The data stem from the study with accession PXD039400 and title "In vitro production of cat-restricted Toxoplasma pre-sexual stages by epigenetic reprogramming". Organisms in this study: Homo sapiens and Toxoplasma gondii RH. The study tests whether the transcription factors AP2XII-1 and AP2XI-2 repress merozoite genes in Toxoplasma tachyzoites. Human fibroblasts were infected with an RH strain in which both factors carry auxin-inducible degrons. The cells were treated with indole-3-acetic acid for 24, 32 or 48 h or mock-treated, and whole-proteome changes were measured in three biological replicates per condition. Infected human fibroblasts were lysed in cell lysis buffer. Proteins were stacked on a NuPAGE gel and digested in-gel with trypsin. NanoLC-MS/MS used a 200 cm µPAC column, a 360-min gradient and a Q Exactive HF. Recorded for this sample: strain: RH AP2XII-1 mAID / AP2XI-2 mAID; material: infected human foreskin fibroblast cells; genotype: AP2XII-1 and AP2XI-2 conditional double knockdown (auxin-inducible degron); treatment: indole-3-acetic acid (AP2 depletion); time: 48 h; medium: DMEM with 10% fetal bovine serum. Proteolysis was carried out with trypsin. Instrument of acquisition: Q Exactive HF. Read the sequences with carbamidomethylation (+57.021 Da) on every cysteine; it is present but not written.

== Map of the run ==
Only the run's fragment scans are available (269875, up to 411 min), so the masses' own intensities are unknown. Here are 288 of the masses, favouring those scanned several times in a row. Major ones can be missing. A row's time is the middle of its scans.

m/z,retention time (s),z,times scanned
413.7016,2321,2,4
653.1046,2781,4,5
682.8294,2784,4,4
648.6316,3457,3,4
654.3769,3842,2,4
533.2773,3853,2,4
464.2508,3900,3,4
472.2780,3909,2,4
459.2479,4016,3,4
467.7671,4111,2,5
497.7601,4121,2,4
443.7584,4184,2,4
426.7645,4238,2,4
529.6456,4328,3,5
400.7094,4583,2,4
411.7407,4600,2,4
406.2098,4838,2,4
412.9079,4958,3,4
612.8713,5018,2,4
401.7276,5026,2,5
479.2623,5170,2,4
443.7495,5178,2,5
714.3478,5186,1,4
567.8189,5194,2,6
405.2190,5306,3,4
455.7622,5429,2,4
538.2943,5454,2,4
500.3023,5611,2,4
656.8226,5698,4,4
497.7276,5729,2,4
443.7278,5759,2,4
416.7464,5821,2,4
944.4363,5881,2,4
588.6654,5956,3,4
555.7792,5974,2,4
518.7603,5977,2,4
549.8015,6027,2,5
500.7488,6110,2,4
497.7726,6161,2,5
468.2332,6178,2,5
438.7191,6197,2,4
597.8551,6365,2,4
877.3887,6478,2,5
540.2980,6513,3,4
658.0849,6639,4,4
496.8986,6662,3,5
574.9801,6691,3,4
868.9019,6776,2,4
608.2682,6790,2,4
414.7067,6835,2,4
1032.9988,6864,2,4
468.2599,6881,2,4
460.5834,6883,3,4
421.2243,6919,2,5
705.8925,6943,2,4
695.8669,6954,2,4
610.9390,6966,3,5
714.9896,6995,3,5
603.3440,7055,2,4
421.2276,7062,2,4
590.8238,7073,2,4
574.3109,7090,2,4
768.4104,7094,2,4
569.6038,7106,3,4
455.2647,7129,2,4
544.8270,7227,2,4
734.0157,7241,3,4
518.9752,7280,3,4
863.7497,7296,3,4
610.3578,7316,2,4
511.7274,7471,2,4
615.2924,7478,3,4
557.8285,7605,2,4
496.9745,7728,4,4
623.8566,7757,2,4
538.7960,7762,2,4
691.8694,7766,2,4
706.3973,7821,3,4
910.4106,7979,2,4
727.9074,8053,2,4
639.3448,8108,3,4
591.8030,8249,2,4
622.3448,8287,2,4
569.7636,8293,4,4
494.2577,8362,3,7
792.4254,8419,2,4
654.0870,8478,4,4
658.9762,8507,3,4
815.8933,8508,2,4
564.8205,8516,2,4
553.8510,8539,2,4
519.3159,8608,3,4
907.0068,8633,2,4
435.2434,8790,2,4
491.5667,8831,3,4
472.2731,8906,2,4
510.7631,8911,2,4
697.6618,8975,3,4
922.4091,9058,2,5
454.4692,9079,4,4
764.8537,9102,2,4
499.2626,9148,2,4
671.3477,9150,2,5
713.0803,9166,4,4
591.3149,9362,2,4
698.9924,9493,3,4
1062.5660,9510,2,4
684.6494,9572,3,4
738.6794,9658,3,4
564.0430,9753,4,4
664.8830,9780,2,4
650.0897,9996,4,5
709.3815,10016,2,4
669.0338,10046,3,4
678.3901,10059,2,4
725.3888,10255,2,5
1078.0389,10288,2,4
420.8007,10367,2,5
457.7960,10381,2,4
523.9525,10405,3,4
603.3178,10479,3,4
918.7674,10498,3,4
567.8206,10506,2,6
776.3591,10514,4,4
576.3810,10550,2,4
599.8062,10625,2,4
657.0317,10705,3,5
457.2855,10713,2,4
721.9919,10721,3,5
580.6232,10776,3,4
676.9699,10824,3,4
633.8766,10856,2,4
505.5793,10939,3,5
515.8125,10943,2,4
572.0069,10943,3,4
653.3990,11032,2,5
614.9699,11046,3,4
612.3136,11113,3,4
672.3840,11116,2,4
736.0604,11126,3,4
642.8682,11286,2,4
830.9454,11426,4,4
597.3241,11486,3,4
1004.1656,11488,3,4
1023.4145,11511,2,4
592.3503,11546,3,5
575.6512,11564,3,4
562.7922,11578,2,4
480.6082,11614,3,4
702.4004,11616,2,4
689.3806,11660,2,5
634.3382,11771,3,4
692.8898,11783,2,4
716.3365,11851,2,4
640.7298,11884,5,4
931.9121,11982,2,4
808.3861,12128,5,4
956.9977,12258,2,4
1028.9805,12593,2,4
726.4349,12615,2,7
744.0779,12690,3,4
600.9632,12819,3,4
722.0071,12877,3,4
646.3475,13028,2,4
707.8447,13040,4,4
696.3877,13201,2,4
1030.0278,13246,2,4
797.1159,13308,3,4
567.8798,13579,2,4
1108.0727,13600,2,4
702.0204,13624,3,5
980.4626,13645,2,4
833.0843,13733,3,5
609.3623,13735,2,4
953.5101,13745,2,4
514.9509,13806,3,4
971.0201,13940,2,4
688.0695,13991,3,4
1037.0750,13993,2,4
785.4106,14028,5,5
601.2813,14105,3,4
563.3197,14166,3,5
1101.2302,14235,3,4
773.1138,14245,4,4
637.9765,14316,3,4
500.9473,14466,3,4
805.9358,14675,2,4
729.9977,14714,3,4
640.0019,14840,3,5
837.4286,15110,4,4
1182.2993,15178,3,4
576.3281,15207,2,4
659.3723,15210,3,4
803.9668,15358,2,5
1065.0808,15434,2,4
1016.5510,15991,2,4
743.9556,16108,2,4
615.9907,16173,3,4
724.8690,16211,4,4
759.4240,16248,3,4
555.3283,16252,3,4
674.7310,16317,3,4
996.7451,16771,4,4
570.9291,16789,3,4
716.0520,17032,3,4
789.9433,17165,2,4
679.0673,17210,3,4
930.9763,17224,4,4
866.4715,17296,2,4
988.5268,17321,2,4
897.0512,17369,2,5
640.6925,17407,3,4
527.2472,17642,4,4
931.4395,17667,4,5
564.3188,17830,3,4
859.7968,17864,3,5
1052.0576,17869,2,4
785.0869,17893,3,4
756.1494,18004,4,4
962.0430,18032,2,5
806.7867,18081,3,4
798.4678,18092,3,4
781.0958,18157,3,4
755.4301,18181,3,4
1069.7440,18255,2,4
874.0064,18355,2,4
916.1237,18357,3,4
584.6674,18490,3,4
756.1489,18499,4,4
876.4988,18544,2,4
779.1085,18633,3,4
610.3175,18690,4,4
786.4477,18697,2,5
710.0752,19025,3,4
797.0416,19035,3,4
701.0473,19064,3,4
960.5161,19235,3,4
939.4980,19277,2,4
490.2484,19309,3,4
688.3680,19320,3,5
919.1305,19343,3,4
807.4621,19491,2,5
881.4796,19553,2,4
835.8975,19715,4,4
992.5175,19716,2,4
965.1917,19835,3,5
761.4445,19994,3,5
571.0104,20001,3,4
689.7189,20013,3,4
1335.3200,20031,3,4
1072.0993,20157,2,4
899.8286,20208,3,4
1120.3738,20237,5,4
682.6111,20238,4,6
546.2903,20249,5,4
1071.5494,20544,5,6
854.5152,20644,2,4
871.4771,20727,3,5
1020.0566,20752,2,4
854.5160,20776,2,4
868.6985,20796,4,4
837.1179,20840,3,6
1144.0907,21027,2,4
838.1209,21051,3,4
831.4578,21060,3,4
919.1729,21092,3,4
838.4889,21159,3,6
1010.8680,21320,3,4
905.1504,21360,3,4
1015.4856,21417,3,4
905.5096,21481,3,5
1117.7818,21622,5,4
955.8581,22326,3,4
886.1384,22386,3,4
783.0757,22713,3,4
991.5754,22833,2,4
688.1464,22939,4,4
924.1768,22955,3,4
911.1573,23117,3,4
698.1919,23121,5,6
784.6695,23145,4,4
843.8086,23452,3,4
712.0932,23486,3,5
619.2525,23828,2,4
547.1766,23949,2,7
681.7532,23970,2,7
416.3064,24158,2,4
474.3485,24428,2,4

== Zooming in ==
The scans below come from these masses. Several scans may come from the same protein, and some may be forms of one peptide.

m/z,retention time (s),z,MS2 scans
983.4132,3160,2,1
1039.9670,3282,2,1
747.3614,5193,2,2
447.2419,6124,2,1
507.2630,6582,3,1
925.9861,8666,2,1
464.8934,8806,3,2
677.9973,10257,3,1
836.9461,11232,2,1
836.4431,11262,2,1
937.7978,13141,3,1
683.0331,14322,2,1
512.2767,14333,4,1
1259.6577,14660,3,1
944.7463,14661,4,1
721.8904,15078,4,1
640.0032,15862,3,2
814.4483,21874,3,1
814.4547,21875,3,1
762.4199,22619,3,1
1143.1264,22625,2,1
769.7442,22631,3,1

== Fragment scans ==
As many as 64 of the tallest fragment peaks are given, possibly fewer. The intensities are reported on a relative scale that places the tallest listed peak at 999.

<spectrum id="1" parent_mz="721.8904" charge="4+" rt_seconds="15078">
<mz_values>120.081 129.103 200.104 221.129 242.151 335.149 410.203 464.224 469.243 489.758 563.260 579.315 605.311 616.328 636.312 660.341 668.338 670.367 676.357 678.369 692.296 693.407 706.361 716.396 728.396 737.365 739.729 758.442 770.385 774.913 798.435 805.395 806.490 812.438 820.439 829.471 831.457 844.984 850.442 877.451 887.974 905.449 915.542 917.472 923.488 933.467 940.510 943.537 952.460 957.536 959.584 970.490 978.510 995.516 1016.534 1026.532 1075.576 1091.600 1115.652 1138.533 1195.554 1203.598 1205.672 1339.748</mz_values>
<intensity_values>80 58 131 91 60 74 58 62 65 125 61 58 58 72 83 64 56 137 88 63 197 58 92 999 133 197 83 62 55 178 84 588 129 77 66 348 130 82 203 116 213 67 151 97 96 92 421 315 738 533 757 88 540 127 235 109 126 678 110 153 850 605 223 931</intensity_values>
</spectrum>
Assigned peaks:
  120.081 Imm-F
  129.103 y1-18
  200.104 b2
  410.203 b4-18
  670.367 y12^2
  676.357 y6-17
  693.407 y6
  806.490 y7
  887.974 y17^2
  923.488 y18^2
  943.537 y8
  1339.748 y12
Call: AQVEGALGLAEAHGAGLPDALHLQASFLK, highly likely, 90%
Probable second peptide in the scan: TFGWFIELDCR (2+), giving y2 335.149, y4 563.260, y7 952.460, y8 1138.533, y9 1195.554

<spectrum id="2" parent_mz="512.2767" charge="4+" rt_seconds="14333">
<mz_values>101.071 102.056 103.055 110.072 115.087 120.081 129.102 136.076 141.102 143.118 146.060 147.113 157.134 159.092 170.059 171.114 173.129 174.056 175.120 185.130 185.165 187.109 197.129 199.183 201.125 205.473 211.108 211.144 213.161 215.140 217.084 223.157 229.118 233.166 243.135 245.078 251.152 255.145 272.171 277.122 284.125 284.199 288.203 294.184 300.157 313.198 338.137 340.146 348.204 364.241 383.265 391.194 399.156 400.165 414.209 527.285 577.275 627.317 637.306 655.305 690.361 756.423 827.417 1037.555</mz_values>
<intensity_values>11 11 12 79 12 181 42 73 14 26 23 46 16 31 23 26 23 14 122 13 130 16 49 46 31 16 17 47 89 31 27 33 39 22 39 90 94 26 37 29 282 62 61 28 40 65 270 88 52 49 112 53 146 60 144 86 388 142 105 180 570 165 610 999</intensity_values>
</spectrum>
Assigned peaks:
  101.071 Imm-Q
  102.056 Imm-E
  110.072 Imm-H
  120.081 Imm-F
  136.076 Imm-Y
  159.092 Imm-W
  175.120 y1
  211.144 internal LP
  217.084 internal SE
  223.157 internal IH-28
  251.152 internal IH
  348.204 internal PIH
  391.194 y3
  414.209 y6^2
  577.275 y4
  627.317 a5
  637.306 b5-18
  655.305 b5
  690.361 y5
  827.417 y6
  1037.555 y8
Call: KYSEFIQLPIHIWSER, highly likely, 90%

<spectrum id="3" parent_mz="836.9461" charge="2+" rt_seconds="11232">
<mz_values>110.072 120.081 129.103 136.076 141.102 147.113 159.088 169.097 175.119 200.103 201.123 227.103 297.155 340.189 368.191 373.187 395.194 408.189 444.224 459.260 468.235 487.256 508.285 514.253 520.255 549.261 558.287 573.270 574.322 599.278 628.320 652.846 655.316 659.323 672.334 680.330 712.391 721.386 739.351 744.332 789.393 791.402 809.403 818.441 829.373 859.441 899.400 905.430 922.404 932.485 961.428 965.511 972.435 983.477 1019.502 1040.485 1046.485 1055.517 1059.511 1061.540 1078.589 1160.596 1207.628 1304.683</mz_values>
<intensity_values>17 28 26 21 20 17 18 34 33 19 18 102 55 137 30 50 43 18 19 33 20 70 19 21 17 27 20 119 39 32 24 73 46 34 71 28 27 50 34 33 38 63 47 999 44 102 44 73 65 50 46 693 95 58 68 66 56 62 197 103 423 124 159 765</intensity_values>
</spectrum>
Assigned peaks:
  120.081 Imm-F
  129.103 y1-18
  141.102 internal AP-28
  147.113 y1
  169.097 internal AP
  200.103 b3
  227.103 internal PE
  297.155 b4
  368.191 b5
  373.187 internal PFQ
  395.194 internal PAPE
  444.224 internal PFQA
  487.256 internal PEIF
  520.255 internal FPFQ
  573.270 internal PFQAE
  574.322 y5
  652.846 y11^2
  672.334 internal PFQAEV
  721.386 y6
  818.441 y7
  965.511 y8
  1078.589 y9
  1207.628 y10
  1304.683 y11
Call: GAAPAPEIFPFQAEVK as its M+1 isotope, almost certain, 99%

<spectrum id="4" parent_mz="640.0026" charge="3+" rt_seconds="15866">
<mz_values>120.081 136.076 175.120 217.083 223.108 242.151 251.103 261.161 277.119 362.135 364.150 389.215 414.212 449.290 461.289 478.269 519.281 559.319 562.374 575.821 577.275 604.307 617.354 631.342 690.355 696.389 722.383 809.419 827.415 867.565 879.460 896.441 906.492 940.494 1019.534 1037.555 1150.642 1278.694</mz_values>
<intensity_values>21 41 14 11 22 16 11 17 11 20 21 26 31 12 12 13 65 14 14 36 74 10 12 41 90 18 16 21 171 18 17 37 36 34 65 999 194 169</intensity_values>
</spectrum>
Relative to scan 2, this peptide measures about 128.09 Da lighter. Recurring here: scan 2's y1, y4, y5, y6, y6^2 and y8.
Assigned peaks:
  120.081 Imm-F
  136.076 Imm-Y
  175.120 y1
  217.083 internal SE
  223.108 a2
  242.151 internal IQ
  251.103 b2
  261.161 internal FI
  277.119 internal EF
  362.135 b3-18
  364.150 internal SEF
  389.215 internal FIQ
  414.212 y6^2
  461.289 internal LPIH
  519.281 y8^2
  575.821 y9^2
  577.275 y4
  631.342 y10-17^2
  690.355 y5
  696.389 y11^2
  827.415 y6
  940.494 y7
  1019.534 y8-18
  1037.555 y8
  1150.642 y9
  1278.694 y10
Call: YSEFIQLPIHIWSER, almost certain, 99%
Probable second peptide in the scan: HVLVILTDMSSYAEALR (3+), giving b4 449.290, y5 559.319, b5 562.374, y6 722.383, y7 809.419

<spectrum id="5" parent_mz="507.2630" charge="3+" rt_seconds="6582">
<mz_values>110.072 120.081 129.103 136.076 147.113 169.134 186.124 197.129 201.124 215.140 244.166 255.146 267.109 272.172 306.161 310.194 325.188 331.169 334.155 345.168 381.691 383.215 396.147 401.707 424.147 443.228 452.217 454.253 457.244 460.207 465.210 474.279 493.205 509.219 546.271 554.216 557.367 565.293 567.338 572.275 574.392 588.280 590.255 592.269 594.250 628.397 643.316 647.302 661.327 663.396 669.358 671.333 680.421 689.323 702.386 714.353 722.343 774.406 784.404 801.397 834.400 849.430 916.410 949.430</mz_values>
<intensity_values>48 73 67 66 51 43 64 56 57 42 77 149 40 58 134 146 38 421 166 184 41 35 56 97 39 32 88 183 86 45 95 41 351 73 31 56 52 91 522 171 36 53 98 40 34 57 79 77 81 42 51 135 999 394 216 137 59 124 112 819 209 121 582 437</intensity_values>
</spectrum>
Assigned peaks:
  120.081 Imm-F
  129.103 y1-18
  136.076 Imm-Y
  147.113 y1
  457.244 y3
  572.275 y4
  647.302 y10^2
  671.333 y5
  834.400 y6
  849.430 b7
  949.430 y7
Call: LLTDKDYVDFYK, almost certain, 99%

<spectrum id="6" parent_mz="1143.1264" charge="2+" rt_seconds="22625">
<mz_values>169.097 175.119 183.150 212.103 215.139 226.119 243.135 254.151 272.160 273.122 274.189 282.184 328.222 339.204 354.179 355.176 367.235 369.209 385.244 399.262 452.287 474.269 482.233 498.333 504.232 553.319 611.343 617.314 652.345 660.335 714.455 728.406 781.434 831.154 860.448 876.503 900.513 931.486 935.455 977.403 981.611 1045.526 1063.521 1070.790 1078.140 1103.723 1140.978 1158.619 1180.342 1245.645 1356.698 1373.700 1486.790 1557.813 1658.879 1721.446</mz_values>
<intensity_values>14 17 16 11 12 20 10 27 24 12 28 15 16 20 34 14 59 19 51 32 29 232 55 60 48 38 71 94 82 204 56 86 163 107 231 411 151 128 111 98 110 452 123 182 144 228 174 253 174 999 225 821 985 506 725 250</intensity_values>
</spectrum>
Assigned peaks:
  175.119 y1
  215.139 internal TL
  243.135 internal LE
  254.151 b3-18
  272.160 b3
  273.122 internal NAS
  274.189 y2
  328.222 internal TLL
  367.235 b4-18
  385.244 b4
  474.269 y4
  498.333 b5
  660.335 y6
  728.406 b7
  781.434 b8-18
  860.448 y8
  931.486 y9
  1045.526 y10
  1158.619 y11
  1245.645 y12
  1356.698 y13-17
  1373.700 y13
  1486.790 y14
  1557.813 y15
  1658.879 y16
Call: AVTLLETALQSLNASIADAEVR, almost certain, 99%

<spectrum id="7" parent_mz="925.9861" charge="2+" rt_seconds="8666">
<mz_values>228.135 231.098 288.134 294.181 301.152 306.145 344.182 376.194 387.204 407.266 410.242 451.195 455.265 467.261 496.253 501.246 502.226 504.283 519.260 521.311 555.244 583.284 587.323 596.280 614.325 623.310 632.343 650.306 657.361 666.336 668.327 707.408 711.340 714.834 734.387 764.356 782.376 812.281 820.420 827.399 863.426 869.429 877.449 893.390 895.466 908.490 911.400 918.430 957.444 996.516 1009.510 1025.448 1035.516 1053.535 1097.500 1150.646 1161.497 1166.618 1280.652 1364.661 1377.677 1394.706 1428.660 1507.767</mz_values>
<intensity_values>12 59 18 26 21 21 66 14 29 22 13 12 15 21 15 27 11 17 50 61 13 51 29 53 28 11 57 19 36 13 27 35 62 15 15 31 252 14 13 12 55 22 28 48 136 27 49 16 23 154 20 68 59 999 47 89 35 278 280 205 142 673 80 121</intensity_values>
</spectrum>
Assigned peaks:
  228.135 internal IN
  231.098 b2
  344.182 b3
  455.265 internal LINN
  496.253 y4
  583.284 y5
  668.327 b6-17
  711.340 y6
  782.376 y7
  877.449 y8-18
  895.466 y8
  996.516 y9
  1035.516 y10-18
  1053.535 y10
  1166.618 y11
  1280.652 y12
  1377.677 y13-17
  1394.706 y13
Call: TELINNLGTIAQSGTYR, almost certain, 99%

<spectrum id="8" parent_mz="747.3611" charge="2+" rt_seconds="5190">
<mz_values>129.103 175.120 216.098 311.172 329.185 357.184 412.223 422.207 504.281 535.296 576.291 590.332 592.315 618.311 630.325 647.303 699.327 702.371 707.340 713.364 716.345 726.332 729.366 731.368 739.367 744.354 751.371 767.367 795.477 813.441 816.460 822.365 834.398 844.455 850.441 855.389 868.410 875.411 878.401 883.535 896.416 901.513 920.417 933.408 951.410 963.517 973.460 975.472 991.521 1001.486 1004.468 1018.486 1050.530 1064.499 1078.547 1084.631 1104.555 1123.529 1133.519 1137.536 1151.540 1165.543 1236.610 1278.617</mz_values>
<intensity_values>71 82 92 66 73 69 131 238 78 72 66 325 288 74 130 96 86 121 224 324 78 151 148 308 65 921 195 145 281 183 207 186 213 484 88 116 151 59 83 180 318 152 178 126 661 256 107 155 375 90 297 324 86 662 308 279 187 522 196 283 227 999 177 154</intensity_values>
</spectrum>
Assigned peaks:
  129.103 y1-18
  216.098 b2
  311.172 b3-18
  329.185 b3
  412.223 b4-18
  422.207 y4
  535.296 y5
  592.315 y6
  707.340 y7
  822.365 y8
  933.408 y9-18
  951.410 y9
  1064.499 y10
  1165.543 y11
  1278.617 y12
Call: NTLTIEDDGIGMSK, almost certain, 99%

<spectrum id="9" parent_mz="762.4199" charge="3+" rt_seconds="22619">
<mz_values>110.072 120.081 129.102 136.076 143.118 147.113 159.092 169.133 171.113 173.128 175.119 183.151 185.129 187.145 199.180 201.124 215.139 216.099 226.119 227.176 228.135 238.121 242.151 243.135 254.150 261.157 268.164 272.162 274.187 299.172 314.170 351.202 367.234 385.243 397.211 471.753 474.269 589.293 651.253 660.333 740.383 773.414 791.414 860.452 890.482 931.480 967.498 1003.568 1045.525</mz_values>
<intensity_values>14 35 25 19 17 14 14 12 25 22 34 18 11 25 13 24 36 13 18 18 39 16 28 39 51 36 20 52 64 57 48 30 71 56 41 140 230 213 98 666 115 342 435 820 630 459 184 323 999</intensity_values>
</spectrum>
Same neutral mass as scan 6, at another charge and at about the same time. Recurring here: scan 6's b4, y1, y2, y4, y6, y8, y9 and y10.
Assigned peaks:
  143.118 a2
  171.113 b2
  173.128 internal VT-28
  175.119 y1
  185.129 internal AL
  187.145 internal TL-28
  199.180 internal LL-28
  201.124 internal VT
  215.139 internal TL
  216.099 internal QS
  227.176 internal LL
  228.135 internal LN
  242.151 internal LQ
  243.135 internal LE
  254.150 b3-18
  272.162 b3
  274.187 y2
  299.172 internal LNA
  367.234 b4-18
  385.243 b4
  474.269 y4
  589.293 y5
  660.333 y6
  773.414 y7
  860.452 y8
  931.480 y9
  1045.525 y10
Call: AVTLLETALQSLNASIADAEVR, almost certain, 99%

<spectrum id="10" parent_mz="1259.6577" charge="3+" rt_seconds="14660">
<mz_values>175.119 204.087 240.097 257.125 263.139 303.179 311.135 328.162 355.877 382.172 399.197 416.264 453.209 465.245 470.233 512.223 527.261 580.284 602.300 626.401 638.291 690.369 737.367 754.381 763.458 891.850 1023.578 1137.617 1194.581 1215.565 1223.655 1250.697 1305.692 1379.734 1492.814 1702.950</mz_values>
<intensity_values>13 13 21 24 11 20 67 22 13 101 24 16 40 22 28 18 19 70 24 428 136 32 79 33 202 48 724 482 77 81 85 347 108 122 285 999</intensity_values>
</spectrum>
Assigned peaks:
  175.119 y1
  240.097 b2-17
  257.125 b2
  303.179 y2
  311.135 b3-17
  328.162 b3
  382.172 b4-17
  399.197 b4
  416.264 y3
  453.209 b5-17
  470.233 b5
  512.223 internal NPYH
  580.284 b6-18
  626.401 y5
  638.291 b7-17
  690.369 y11^2
  737.367 b8-17
  754.381 b8
  763.458 y6
  1023.578 y8
  1137.617 y9
  1250.697 y10
  1379.734 y11
  1492.814 y12
  1702.950 y14
Call: QQAAAQGVSEQELYGASLNQPILELNPYHPIIQR as its M+1 isotope, highly likely, 85%

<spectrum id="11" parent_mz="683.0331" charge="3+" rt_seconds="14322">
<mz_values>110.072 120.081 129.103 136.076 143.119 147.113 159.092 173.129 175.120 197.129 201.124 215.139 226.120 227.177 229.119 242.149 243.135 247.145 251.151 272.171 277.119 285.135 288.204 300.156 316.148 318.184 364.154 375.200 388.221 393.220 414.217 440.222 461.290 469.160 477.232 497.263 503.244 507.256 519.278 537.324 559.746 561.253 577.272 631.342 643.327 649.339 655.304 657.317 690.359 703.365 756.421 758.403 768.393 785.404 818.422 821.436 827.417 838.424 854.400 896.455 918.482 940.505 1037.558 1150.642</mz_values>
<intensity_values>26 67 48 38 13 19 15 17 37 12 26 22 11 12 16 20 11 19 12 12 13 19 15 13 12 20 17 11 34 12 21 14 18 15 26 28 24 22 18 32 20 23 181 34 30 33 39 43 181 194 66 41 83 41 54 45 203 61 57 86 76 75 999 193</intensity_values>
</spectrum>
Assigned peaks:
  110.072 Imm-H
  120.081 Imm-F
  136.076 Imm-Y
  159.092 Imm-W
  175.120 y1
  242.149 internal IQ
  251.151 internal IH
  277.119 internal EF
  364.154 internal SEF
  414.217 y6^2
  440.222 b7-17^2
  461.290 internal LPIH
  519.278 y8^2
  577.272 y4
  631.342 y10-17^2
  655.304 b5
  690.359 y5
  768.393 b6
  827.417 y6
  896.455 b7
  940.505 y7
  1037.558 y8
  1150.642 y9
Call: KYSEFIQLPIHIWSER as its M+1 isotope, almost certain, 99%

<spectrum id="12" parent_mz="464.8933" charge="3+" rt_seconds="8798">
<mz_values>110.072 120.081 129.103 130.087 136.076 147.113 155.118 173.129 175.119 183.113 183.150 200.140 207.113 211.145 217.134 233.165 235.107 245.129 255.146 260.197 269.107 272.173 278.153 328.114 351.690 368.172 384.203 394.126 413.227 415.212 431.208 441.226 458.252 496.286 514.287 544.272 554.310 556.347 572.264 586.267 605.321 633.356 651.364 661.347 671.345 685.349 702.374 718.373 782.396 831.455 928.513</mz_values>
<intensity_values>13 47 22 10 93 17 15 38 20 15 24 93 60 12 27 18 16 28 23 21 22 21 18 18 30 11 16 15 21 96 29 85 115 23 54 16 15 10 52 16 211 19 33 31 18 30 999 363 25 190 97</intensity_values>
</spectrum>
Assigned peaks:
  110.072 Imm-H
  120.081 Imm-F
  129.103 y1-18
  130.087 y1-17
  136.076 Imm-Y
  147.113 y1
  207.113 a2
  235.107 b2
  278.153 y2
  328.114 internal DDP
  384.203 internal FVH
  394.126 internal YDD
  415.212 y3
  441.226 internal GFVH
  514.287 y4
  651.364 internal PLGFVH
  661.347 y5
  718.373 y6
  831.455 y7
  928.513 y8
Call: AYDDPLGFVHMK, almost certain, 99%

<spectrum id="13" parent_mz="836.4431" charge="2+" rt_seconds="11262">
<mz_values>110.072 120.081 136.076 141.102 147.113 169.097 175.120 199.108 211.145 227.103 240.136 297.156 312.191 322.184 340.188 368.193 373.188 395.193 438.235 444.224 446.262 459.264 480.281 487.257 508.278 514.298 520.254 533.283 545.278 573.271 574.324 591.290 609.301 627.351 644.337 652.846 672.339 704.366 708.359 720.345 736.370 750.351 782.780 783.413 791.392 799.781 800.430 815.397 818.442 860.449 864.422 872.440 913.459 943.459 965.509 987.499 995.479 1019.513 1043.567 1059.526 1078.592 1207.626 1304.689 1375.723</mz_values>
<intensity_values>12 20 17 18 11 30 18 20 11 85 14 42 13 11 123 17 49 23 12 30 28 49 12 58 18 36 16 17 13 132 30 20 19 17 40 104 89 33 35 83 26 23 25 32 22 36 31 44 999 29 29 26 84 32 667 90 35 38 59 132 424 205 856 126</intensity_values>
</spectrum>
Assigned peaks:
  120.081 Imm-F
  141.102 internal AP-28
  147.113 y1
  169.097 internal AP
  199.108 internal PE-28
  227.103 internal PE
  240.136 internal AAP
  297.156 b4
  340.188 internal PEI
  368.193 b5
  373.188 internal PFQ
  395.193 internal PAPE
  444.224 internal PFQA
  446.262 y4
  487.257 internal PEIF
  508.278 internal PAPEI
  520.254 internal FPFQ
  573.271 internal PFQAE
  574.324 y5
  644.337 y11-17^2
  652.846 y11^2
  672.339 internal PFQAEV
  704.366 y6-17
  800.430 y7-18
  818.442 y7
  965.509 y8
  1078.592 y9
  1207.626 y10
  1304.689 y11
  1375.723 y12
Call: GAAPAPEIFPFQAEVK, almost certain, 99%

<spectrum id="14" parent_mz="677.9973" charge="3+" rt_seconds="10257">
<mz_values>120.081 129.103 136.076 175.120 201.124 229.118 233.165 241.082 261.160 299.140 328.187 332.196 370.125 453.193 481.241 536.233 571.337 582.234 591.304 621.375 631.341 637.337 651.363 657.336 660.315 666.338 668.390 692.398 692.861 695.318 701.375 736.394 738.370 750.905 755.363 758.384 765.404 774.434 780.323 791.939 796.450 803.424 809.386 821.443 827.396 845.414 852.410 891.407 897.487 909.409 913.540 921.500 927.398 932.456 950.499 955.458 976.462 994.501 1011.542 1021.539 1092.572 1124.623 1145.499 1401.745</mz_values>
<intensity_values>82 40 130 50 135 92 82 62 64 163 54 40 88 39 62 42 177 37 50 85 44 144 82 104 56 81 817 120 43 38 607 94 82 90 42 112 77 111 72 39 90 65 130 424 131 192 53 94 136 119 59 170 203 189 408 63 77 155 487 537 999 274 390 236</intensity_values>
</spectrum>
Assigned peaks:
  136.076 Imm-Y
  175.120 y1
  299.140 a2
  453.193 internal WEH
  571.337 y4
  582.234 internal EWEH
  631.341 y10^2
  651.363 y5-17
  668.390 y5
  796.450 y6
  827.396 b13-18^2
  1011.542 y8
  1124.623 y9
Call: YYEWEHLNTQPPIWR, almost certain, 99%
Probable second peptide in the scan: IFAAEEAYAVLR (2+), giving b2 261.160, b3 332.196, y5 621.375, y8 950.499, y9 1021.539, y10 1092.572

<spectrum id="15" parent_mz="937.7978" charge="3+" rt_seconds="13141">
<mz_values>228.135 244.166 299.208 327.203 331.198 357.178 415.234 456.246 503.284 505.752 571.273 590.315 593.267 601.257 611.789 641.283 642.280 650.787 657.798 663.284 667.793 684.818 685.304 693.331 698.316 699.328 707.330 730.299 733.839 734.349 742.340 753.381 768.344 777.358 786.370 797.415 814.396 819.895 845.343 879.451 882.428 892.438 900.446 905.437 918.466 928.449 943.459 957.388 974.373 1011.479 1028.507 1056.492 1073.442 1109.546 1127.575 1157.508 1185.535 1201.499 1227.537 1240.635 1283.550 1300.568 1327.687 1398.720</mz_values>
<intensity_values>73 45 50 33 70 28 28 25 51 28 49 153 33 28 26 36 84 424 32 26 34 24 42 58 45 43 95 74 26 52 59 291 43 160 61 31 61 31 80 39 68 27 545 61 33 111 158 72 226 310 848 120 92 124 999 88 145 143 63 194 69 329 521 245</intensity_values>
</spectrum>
Assigned peaks:
  228.135 b3
  244.166 y2
  299.208 a4
  327.203 b4
  331.198 y3
  357.178 internal GAVE
  456.246 b5
  503.284 y5
  505.752 y9-18^2
  571.273 b6
  590.315 y6
  642.280 b12-17^2
  650.787 b12^2
  707.330 b13^2
  733.839 b14-18^2
  753.381 y7
  777.358 b15-18^2
  786.370 b15^2
  814.396 b8
  892.438 b17^2
  900.446 y8
  1011.479 y9-17
  1028.507 y9
  1056.492 b10
  1127.575 y10
  1185.535 b11
  1283.550 b12-17
  1300.568 b12
  1327.687 y12
  1398.720 y13
Call: VGAVEDKDNQEDLASLVQFYSTASPK, almost certain, 99%

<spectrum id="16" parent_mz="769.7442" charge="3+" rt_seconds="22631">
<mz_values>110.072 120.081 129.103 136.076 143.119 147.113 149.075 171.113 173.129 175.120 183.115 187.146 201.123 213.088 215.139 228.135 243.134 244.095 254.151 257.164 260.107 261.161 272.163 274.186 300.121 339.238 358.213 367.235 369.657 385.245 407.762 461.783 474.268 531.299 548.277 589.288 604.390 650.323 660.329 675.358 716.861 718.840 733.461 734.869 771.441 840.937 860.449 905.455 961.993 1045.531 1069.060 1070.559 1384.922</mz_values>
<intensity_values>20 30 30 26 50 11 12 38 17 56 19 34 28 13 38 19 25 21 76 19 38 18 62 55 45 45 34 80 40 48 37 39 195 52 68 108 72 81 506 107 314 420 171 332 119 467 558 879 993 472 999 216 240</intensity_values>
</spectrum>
Compared with scan 6, the neutral mass is about 21.97 Da heavier. Shared peaks include scan 6's b3, b4, y1, y2, y4, y6, y8 and y10.
Assigned peaks:
  143.119 a2
  171.113 b2
  173.129 internal VT-28
  175.120 y1
  183.115 internal VT-18
  187.146 internal TL-28
  201.123 internal VT
  215.139 internal TL
  228.135 internal LN
  254.151 b3-18
  257.164 y2-17
  272.163 b3
  274.186 y2
  367.235 b4-18
  385.245 b4
  474.268 y4
  589.288 y5
  660.329 y6
  860.449 y8
  905.455 y17^2
  961.993 y18^2
  1045.531 y10
  1069.060 y20^2
Call: AVTLLETALQSLNASIADAEVR with a sodium ion in place of a proton (+21.982 Da); the site is not settled, highly likely, 90%

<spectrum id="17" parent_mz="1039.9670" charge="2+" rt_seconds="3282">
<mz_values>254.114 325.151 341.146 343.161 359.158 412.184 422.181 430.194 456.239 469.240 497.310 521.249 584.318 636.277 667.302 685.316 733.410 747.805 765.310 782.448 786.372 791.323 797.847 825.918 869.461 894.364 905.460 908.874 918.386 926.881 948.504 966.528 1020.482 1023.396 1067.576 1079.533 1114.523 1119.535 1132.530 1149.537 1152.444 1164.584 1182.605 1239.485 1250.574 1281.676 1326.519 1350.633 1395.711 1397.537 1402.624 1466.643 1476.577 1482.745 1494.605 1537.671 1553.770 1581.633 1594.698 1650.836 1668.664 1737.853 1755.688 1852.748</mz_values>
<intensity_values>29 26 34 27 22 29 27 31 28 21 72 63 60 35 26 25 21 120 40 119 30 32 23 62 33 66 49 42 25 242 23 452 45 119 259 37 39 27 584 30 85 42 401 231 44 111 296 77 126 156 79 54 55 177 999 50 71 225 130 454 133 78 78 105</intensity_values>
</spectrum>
Assigned peaks:
  343.161 internal SSPA
  359.158 internal PSSS
  422.181 y3
  521.249 y4
  636.277 y5
  747.805 y13^2
  765.310 y6
  791.323 y14^2
  894.364 y7
  926.881 y17^2
  1023.396 y8
  1152.444 y9
  1239.485 y10
  1326.519 y11
  1397.537 y12
  1476.577 y13-18
  1494.605 y13
  1581.633 y14
  1668.664 y15
  1755.688 y16
  1852.748 y17
Call: LLPSSSPASSEEEEDVSCR, almost certain, 99%

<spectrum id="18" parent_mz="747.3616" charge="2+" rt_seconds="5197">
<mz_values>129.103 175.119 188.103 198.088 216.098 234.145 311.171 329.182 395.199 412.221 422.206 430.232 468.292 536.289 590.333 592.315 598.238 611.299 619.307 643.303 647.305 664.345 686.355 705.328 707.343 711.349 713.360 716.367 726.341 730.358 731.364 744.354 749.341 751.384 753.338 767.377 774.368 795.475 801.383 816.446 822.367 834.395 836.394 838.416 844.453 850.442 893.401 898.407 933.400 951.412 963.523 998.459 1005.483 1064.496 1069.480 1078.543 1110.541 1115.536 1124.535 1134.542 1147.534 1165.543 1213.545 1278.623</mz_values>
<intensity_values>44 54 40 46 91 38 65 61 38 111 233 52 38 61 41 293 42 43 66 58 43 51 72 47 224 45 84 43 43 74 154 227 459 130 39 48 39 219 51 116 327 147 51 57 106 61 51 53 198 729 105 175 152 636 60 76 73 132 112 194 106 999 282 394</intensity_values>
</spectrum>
The same precursor as scan 8 and at about the same time. Recurring here: scan 8's y4, y6, y7, y8, y9, y10, y11 and y12.
Assigned peaks:
  129.103 y1-18
  188.103 a2
  198.088 b2-18
  216.098 b2
  234.145 y2
  311.171 b3-18
  329.182 b3
  412.221 b4-18
  422.206 y4
  430.232 b4
  592.315 y6
  707.343 y7
  822.367 y8
  933.400 y9-18
  951.412 y9
  1064.496 y10
  1147.534 y11-18
  1165.543 y11
  1278.623 y12
Call: NTLTIEDDGIGMSK, almost certain, 99%

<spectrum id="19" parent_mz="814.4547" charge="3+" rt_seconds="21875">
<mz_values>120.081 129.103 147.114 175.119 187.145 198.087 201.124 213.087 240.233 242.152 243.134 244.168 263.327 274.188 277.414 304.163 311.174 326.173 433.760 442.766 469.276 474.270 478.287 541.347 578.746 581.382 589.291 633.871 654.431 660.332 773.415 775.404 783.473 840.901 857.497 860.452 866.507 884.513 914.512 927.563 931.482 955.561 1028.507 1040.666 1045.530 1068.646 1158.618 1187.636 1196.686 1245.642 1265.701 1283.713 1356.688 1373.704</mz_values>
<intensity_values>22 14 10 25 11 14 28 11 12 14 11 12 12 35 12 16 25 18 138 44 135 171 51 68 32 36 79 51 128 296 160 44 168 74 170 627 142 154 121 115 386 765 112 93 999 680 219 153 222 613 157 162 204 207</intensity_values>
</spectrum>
Compared with scan 6, this peptide measures about 156.10 Da heavier. The peaks in common include that scan's y4, y6, y8, y9, y10, y11, y12 and y13. Shifted by that mass: scan 6's b4 to 541.347 (b5 here), b5 to 654.431 (b6 here), b7 to 884.513 (b8 here).
Assigned peaks:
  175.119 y1
  201.124 internal VT
  242.152 internal LQ
  243.134 internal LE
  274.188 y2
  433.760 b8-18^2
  442.766 b8^2
  469.276 b9-18^2
  474.270 y4
  478.287 b9^2
  541.347 b5
  589.291 y5
  654.431 b6
  660.332 y6
  773.415 y7
  783.473 b7
  860.452 y8
  866.507 b8-18
  884.513 b8
  927.563 a9
  931.482 y9
  955.561 b9
  1028.507 y10-17
  1045.530 y10
  1068.646 b10
  1158.618 y11
  1196.686 b11
  1245.642 y12
  1265.701 b12-18
  1283.713 b12
  1356.688 y13-17
  1373.704 y13
Call: RAVTLLETALQSLNASIADAEVR, almost certain, 99%

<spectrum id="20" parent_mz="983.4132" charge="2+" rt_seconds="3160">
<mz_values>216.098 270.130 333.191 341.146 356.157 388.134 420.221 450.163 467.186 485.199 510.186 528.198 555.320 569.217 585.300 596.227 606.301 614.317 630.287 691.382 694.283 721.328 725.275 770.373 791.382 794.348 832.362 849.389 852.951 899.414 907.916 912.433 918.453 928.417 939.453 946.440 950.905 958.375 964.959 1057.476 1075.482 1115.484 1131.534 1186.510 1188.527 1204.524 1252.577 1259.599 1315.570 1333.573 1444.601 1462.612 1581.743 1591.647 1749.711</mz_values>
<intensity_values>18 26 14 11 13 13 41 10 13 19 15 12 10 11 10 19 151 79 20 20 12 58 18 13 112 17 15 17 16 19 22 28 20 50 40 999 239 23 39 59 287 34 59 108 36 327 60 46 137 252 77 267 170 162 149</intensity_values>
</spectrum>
Assigned peaks:
  216.098 b2
  333.191 y3
  341.146 internal PQD
  356.157 b4-18
  388.134 internal EEE
  420.221 y4
  485.199 b5-18
  606.301 y5
  721.328 y6
  832.362 y7-17
  849.389 y7
  946.440 y8
  1057.476 y9-18
  1075.482 y9
  1186.510 y10-18
  1204.524 y10
  1315.570 y11-18
  1333.573 y11
  1444.601 y12-18
  1462.612 y12
  1591.647 y13
  1749.711 y15
Call: SQGTEEEEEPQDWSGTR as its M+1 isotope, almost certain, 99%

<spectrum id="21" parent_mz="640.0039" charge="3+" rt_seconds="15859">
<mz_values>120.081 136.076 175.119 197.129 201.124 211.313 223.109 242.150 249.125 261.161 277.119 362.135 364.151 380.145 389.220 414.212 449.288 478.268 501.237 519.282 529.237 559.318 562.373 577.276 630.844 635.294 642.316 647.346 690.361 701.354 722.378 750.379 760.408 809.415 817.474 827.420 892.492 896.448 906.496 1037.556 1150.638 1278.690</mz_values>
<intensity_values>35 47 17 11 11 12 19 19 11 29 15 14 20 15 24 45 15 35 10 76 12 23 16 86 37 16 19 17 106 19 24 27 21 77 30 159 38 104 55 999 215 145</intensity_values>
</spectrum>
The same precursor as scan 4 and at about the same time. The peaks in common include scan 4's y4, y5, y6, y6^2, y8, y8^2, y9 and y10.
Assigned peaks:
  120.081 Imm-F
  136.076 Imm-Y
  175.119 y1
  223.109 a2
  242.150 internal IQ
  249.125 internal EF-28
  261.161 internal FI
  277.119 internal EF
  362.135 b3-18
  364.151 internal SEF
  380.145 b3
  389.220 internal FIQ
  414.212 y6^2
  519.282 y8^2
  577.276 y4
  630.844 y10-18^2
  690.361 y5
  809.415 y6-18
  827.420 y6
  1037.556 y8
  1150.638 y9
  1278.690 y10
Call: YSEFIQLPIHIWSER, almost certain, 99%
Probable second peptide in the scan: HVLVILTDMSSYAEALR (3+), giving b4 449.288, y5 559.318, b5 562.373, y8 896.448

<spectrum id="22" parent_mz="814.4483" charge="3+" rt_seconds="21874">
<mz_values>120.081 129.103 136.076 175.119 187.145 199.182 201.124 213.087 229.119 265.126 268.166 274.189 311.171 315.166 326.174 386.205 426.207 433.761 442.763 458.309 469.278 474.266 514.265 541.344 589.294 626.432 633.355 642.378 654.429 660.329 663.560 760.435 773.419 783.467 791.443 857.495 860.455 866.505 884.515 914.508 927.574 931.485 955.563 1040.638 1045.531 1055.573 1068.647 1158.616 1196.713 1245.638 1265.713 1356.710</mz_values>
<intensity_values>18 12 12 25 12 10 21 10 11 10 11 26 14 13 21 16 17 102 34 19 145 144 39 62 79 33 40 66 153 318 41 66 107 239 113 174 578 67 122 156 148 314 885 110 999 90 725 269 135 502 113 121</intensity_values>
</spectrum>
Same precursor as scan 19 and at about the same time. The peaks in common include that scan's y5, y6, y7, y8, y9, y10, y11 and y12.
Assigned peaks:
  175.119 y1
  201.124 internal VT
  229.119 internal EV
  274.189 y2
  315.166 internal SLN
  386.205 y3-17
  433.761 b8-18^2
  442.763 b8^2
  469.278 b9-18^2
  474.266 y4
  514.265 y10-18^2
  541.344 b5
  589.294 y5
  626.432 a6
  633.355 b12-18^2
  642.378 b12^2
  654.429 b6
  660.329 y6
  773.419 y7
  783.467 b7
  791.443 b15^2
  860.455 y8
  866.505 b8-18
  884.515 b8
  931.485 y9
  955.563 b9
  1045.531 y10
  1068.647 b10
  1158.616 y11
  1196.713 b11
  1245.638 y12
  1265.713 b12-18
Call: RAVTLLETALQSLNASIADAEVR, highly likely, 90%

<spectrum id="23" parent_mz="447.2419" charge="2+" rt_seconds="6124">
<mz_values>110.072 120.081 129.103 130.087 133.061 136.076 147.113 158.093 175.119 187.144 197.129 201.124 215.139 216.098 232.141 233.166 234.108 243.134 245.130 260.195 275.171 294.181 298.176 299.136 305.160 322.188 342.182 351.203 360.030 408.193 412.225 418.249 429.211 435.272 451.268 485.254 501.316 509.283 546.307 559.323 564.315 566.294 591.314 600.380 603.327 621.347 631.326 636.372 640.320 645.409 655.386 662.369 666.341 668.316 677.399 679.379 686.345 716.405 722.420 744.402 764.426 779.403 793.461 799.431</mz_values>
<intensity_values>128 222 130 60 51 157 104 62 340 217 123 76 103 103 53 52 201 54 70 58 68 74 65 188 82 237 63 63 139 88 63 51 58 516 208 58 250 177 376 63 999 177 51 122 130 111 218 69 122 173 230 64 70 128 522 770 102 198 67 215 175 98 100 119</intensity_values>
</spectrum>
Assigned peaks:
  120.081 Imm-F
  158.093 y1-17
  175.119 y1
  305.160 y2-17
  322.188 y2
  418.249 y3-17
  435.272 y3
  546.307 y4-18
  564.315 y4
  677.399 y5
  764.426 y6
Call: ESLELFR, almost certain, 99%

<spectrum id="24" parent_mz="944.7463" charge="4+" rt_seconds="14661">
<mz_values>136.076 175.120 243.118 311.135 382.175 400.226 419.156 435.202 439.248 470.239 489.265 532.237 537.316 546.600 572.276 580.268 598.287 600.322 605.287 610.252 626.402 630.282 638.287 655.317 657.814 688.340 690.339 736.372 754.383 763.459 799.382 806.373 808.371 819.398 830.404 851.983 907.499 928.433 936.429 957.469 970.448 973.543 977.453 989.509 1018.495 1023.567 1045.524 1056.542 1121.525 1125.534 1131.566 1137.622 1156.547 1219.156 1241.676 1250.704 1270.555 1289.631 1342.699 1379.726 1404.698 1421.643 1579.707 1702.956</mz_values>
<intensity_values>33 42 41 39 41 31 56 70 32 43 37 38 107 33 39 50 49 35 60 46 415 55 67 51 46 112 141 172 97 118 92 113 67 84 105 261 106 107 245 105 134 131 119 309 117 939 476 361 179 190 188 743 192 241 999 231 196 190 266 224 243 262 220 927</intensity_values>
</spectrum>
Assigned peaks:
  136.076 Imm-Y
  175.120 y1
  311.135 b3-17
  382.175 b4-17
  470.239 b5
  598.287 b6
  626.402 y5
  638.287 b7-17
  655.317 b7
  736.372 b8-18
  754.383 b8
  763.459 y6
  851.983 y14^2
  907.499 y15-17^2
  970.448 b10
  1023.567 y8
  1137.622 y9
  1250.704 y10
  1379.726 y11
  1702.956 y14
Call: QQAAAQGVSEQELYGASLNQPILELNPYHPIIQR, highly likely, 90%

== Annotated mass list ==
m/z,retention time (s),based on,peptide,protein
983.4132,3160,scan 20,SQGTEEEEEPQDWSGTR as its M+1 isotope,"Heat shock protein 90, putative (A0A0F7V7Z5)"
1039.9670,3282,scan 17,LLPSSSPASSEEEEDVSCR,Tetratricopeptide repeat-containing protein (B9Q0P3)
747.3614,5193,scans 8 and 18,NTLTIEDDGIGMSK,"Heat shock protein 90, putative (A0A0F7V7Z5)"
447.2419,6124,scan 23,ESLELFR,Tetratricopeptide repeat-containing protein (B9Q0P3)
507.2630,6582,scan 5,LLTDKDYVDFYK,"Heat shock protein 90, putative (A0A0F7V7Z5)"
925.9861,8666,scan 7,TELINNLGTIAQSGTYR,"Heat shock protein 90, putative (A0A0F7V7Z5)"
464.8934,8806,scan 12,AYDDPLGFVHMK,"Heat shock protein 90, putative (A0A0F7V7Z5)"
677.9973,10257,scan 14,YYEWEHLNTQPPIWR,"Heat shock protein 90, putative (A0A0F7V7Z5)"
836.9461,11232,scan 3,GAAPAPEIFPFQAEVK as its M+1 isotope,"Heat shock protein 90, putative (A0A0F7V7Z5)"
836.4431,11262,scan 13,GAAPAPEIFPFQAEVK,"Heat shock protein 90, putative (A0A0F7V7Z5)"
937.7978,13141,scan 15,VGAVEDKDNQEDLASLVQFYSTASPK,"Heat shock protein 90, putative (A0A0F7V7Z5)"
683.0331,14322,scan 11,KYSEFIQLPIHIWSER as its M+1 isotope,"Heat shock protein 90, putative (A0A0F7V7Z5)"
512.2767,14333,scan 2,KYSEFIQLPIHIWSER,"Heat shock protein 90, putative (A0A0F7V7Z5)"
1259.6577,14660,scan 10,QQAAAQGVSEQELYGASLNQPILELNPYHPIIQR as its M+1 isotope,"Heat shock protein 90, putative (A0A0F7V7Z5)"
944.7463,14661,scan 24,QQAAAQGVSEQELYGASLNQPILELNPYHPIIQR,"Heat shock protein 90, putative (A0A0F7V7Z5)"
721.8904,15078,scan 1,AQVEGALGLAEAHGAGLPDALHLQASFLK,Tetratricopeptide repeat-containing protein (B9Q0P3)
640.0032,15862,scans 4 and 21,YSEFIQLPIHIWSER,"Heat shock protein 90, putative (A0A0F7V7Z5)"
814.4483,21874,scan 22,RAVTLLETALQSLNASIADAEVR,Tetratricopeptide repeat-containing protein (B9Q0P3)
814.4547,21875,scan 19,RAVTLLETALQSLNASIADAEVR,Tetratricopeptide repeat-containing protein (B9Q0P3)
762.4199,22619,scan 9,AVTLLETALQSLNASIADAEVR,Tetratricopeptide repeat-containing protein (B9Q0P3)
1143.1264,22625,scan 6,AVTLLETALQSLNASIADAEVR,Tetratricopeptide repeat-containing protein (B9Q0P3)
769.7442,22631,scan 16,AVTLLETALQSLNASIADAEVR with a sodium ion in place of a proton (+21.982 Da) (unlocalised),Tetratricopeptide repeat-containing protein (B9Q0P3)

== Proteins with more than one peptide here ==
- Scans 1, 6, 9, 16, 17, 19, 22 and 23: 5 peptides of Tetratricopeptide repeat-containing protein (BN1205_049750, B9Q0P3, Toxoplasma gondii). These scans cover residues 131-160, 217-245 and 277-295 of its 414 residues.
- Scans 2, 3, 4, 5, 7, 8, 10, 11, 12, 13, 14, 15, 18, 20, 21 and 24: 11 peptides of Heat shock protein 90, putative (BN1205_094510, A0A0F7V7Z5, Toxoplasma gondii). These scans cover residues 240-255, 311-341, 470-486, 510-525, 602-616, 621-632, 637-648, 768-793 and 988-1021 of its 1100 residues.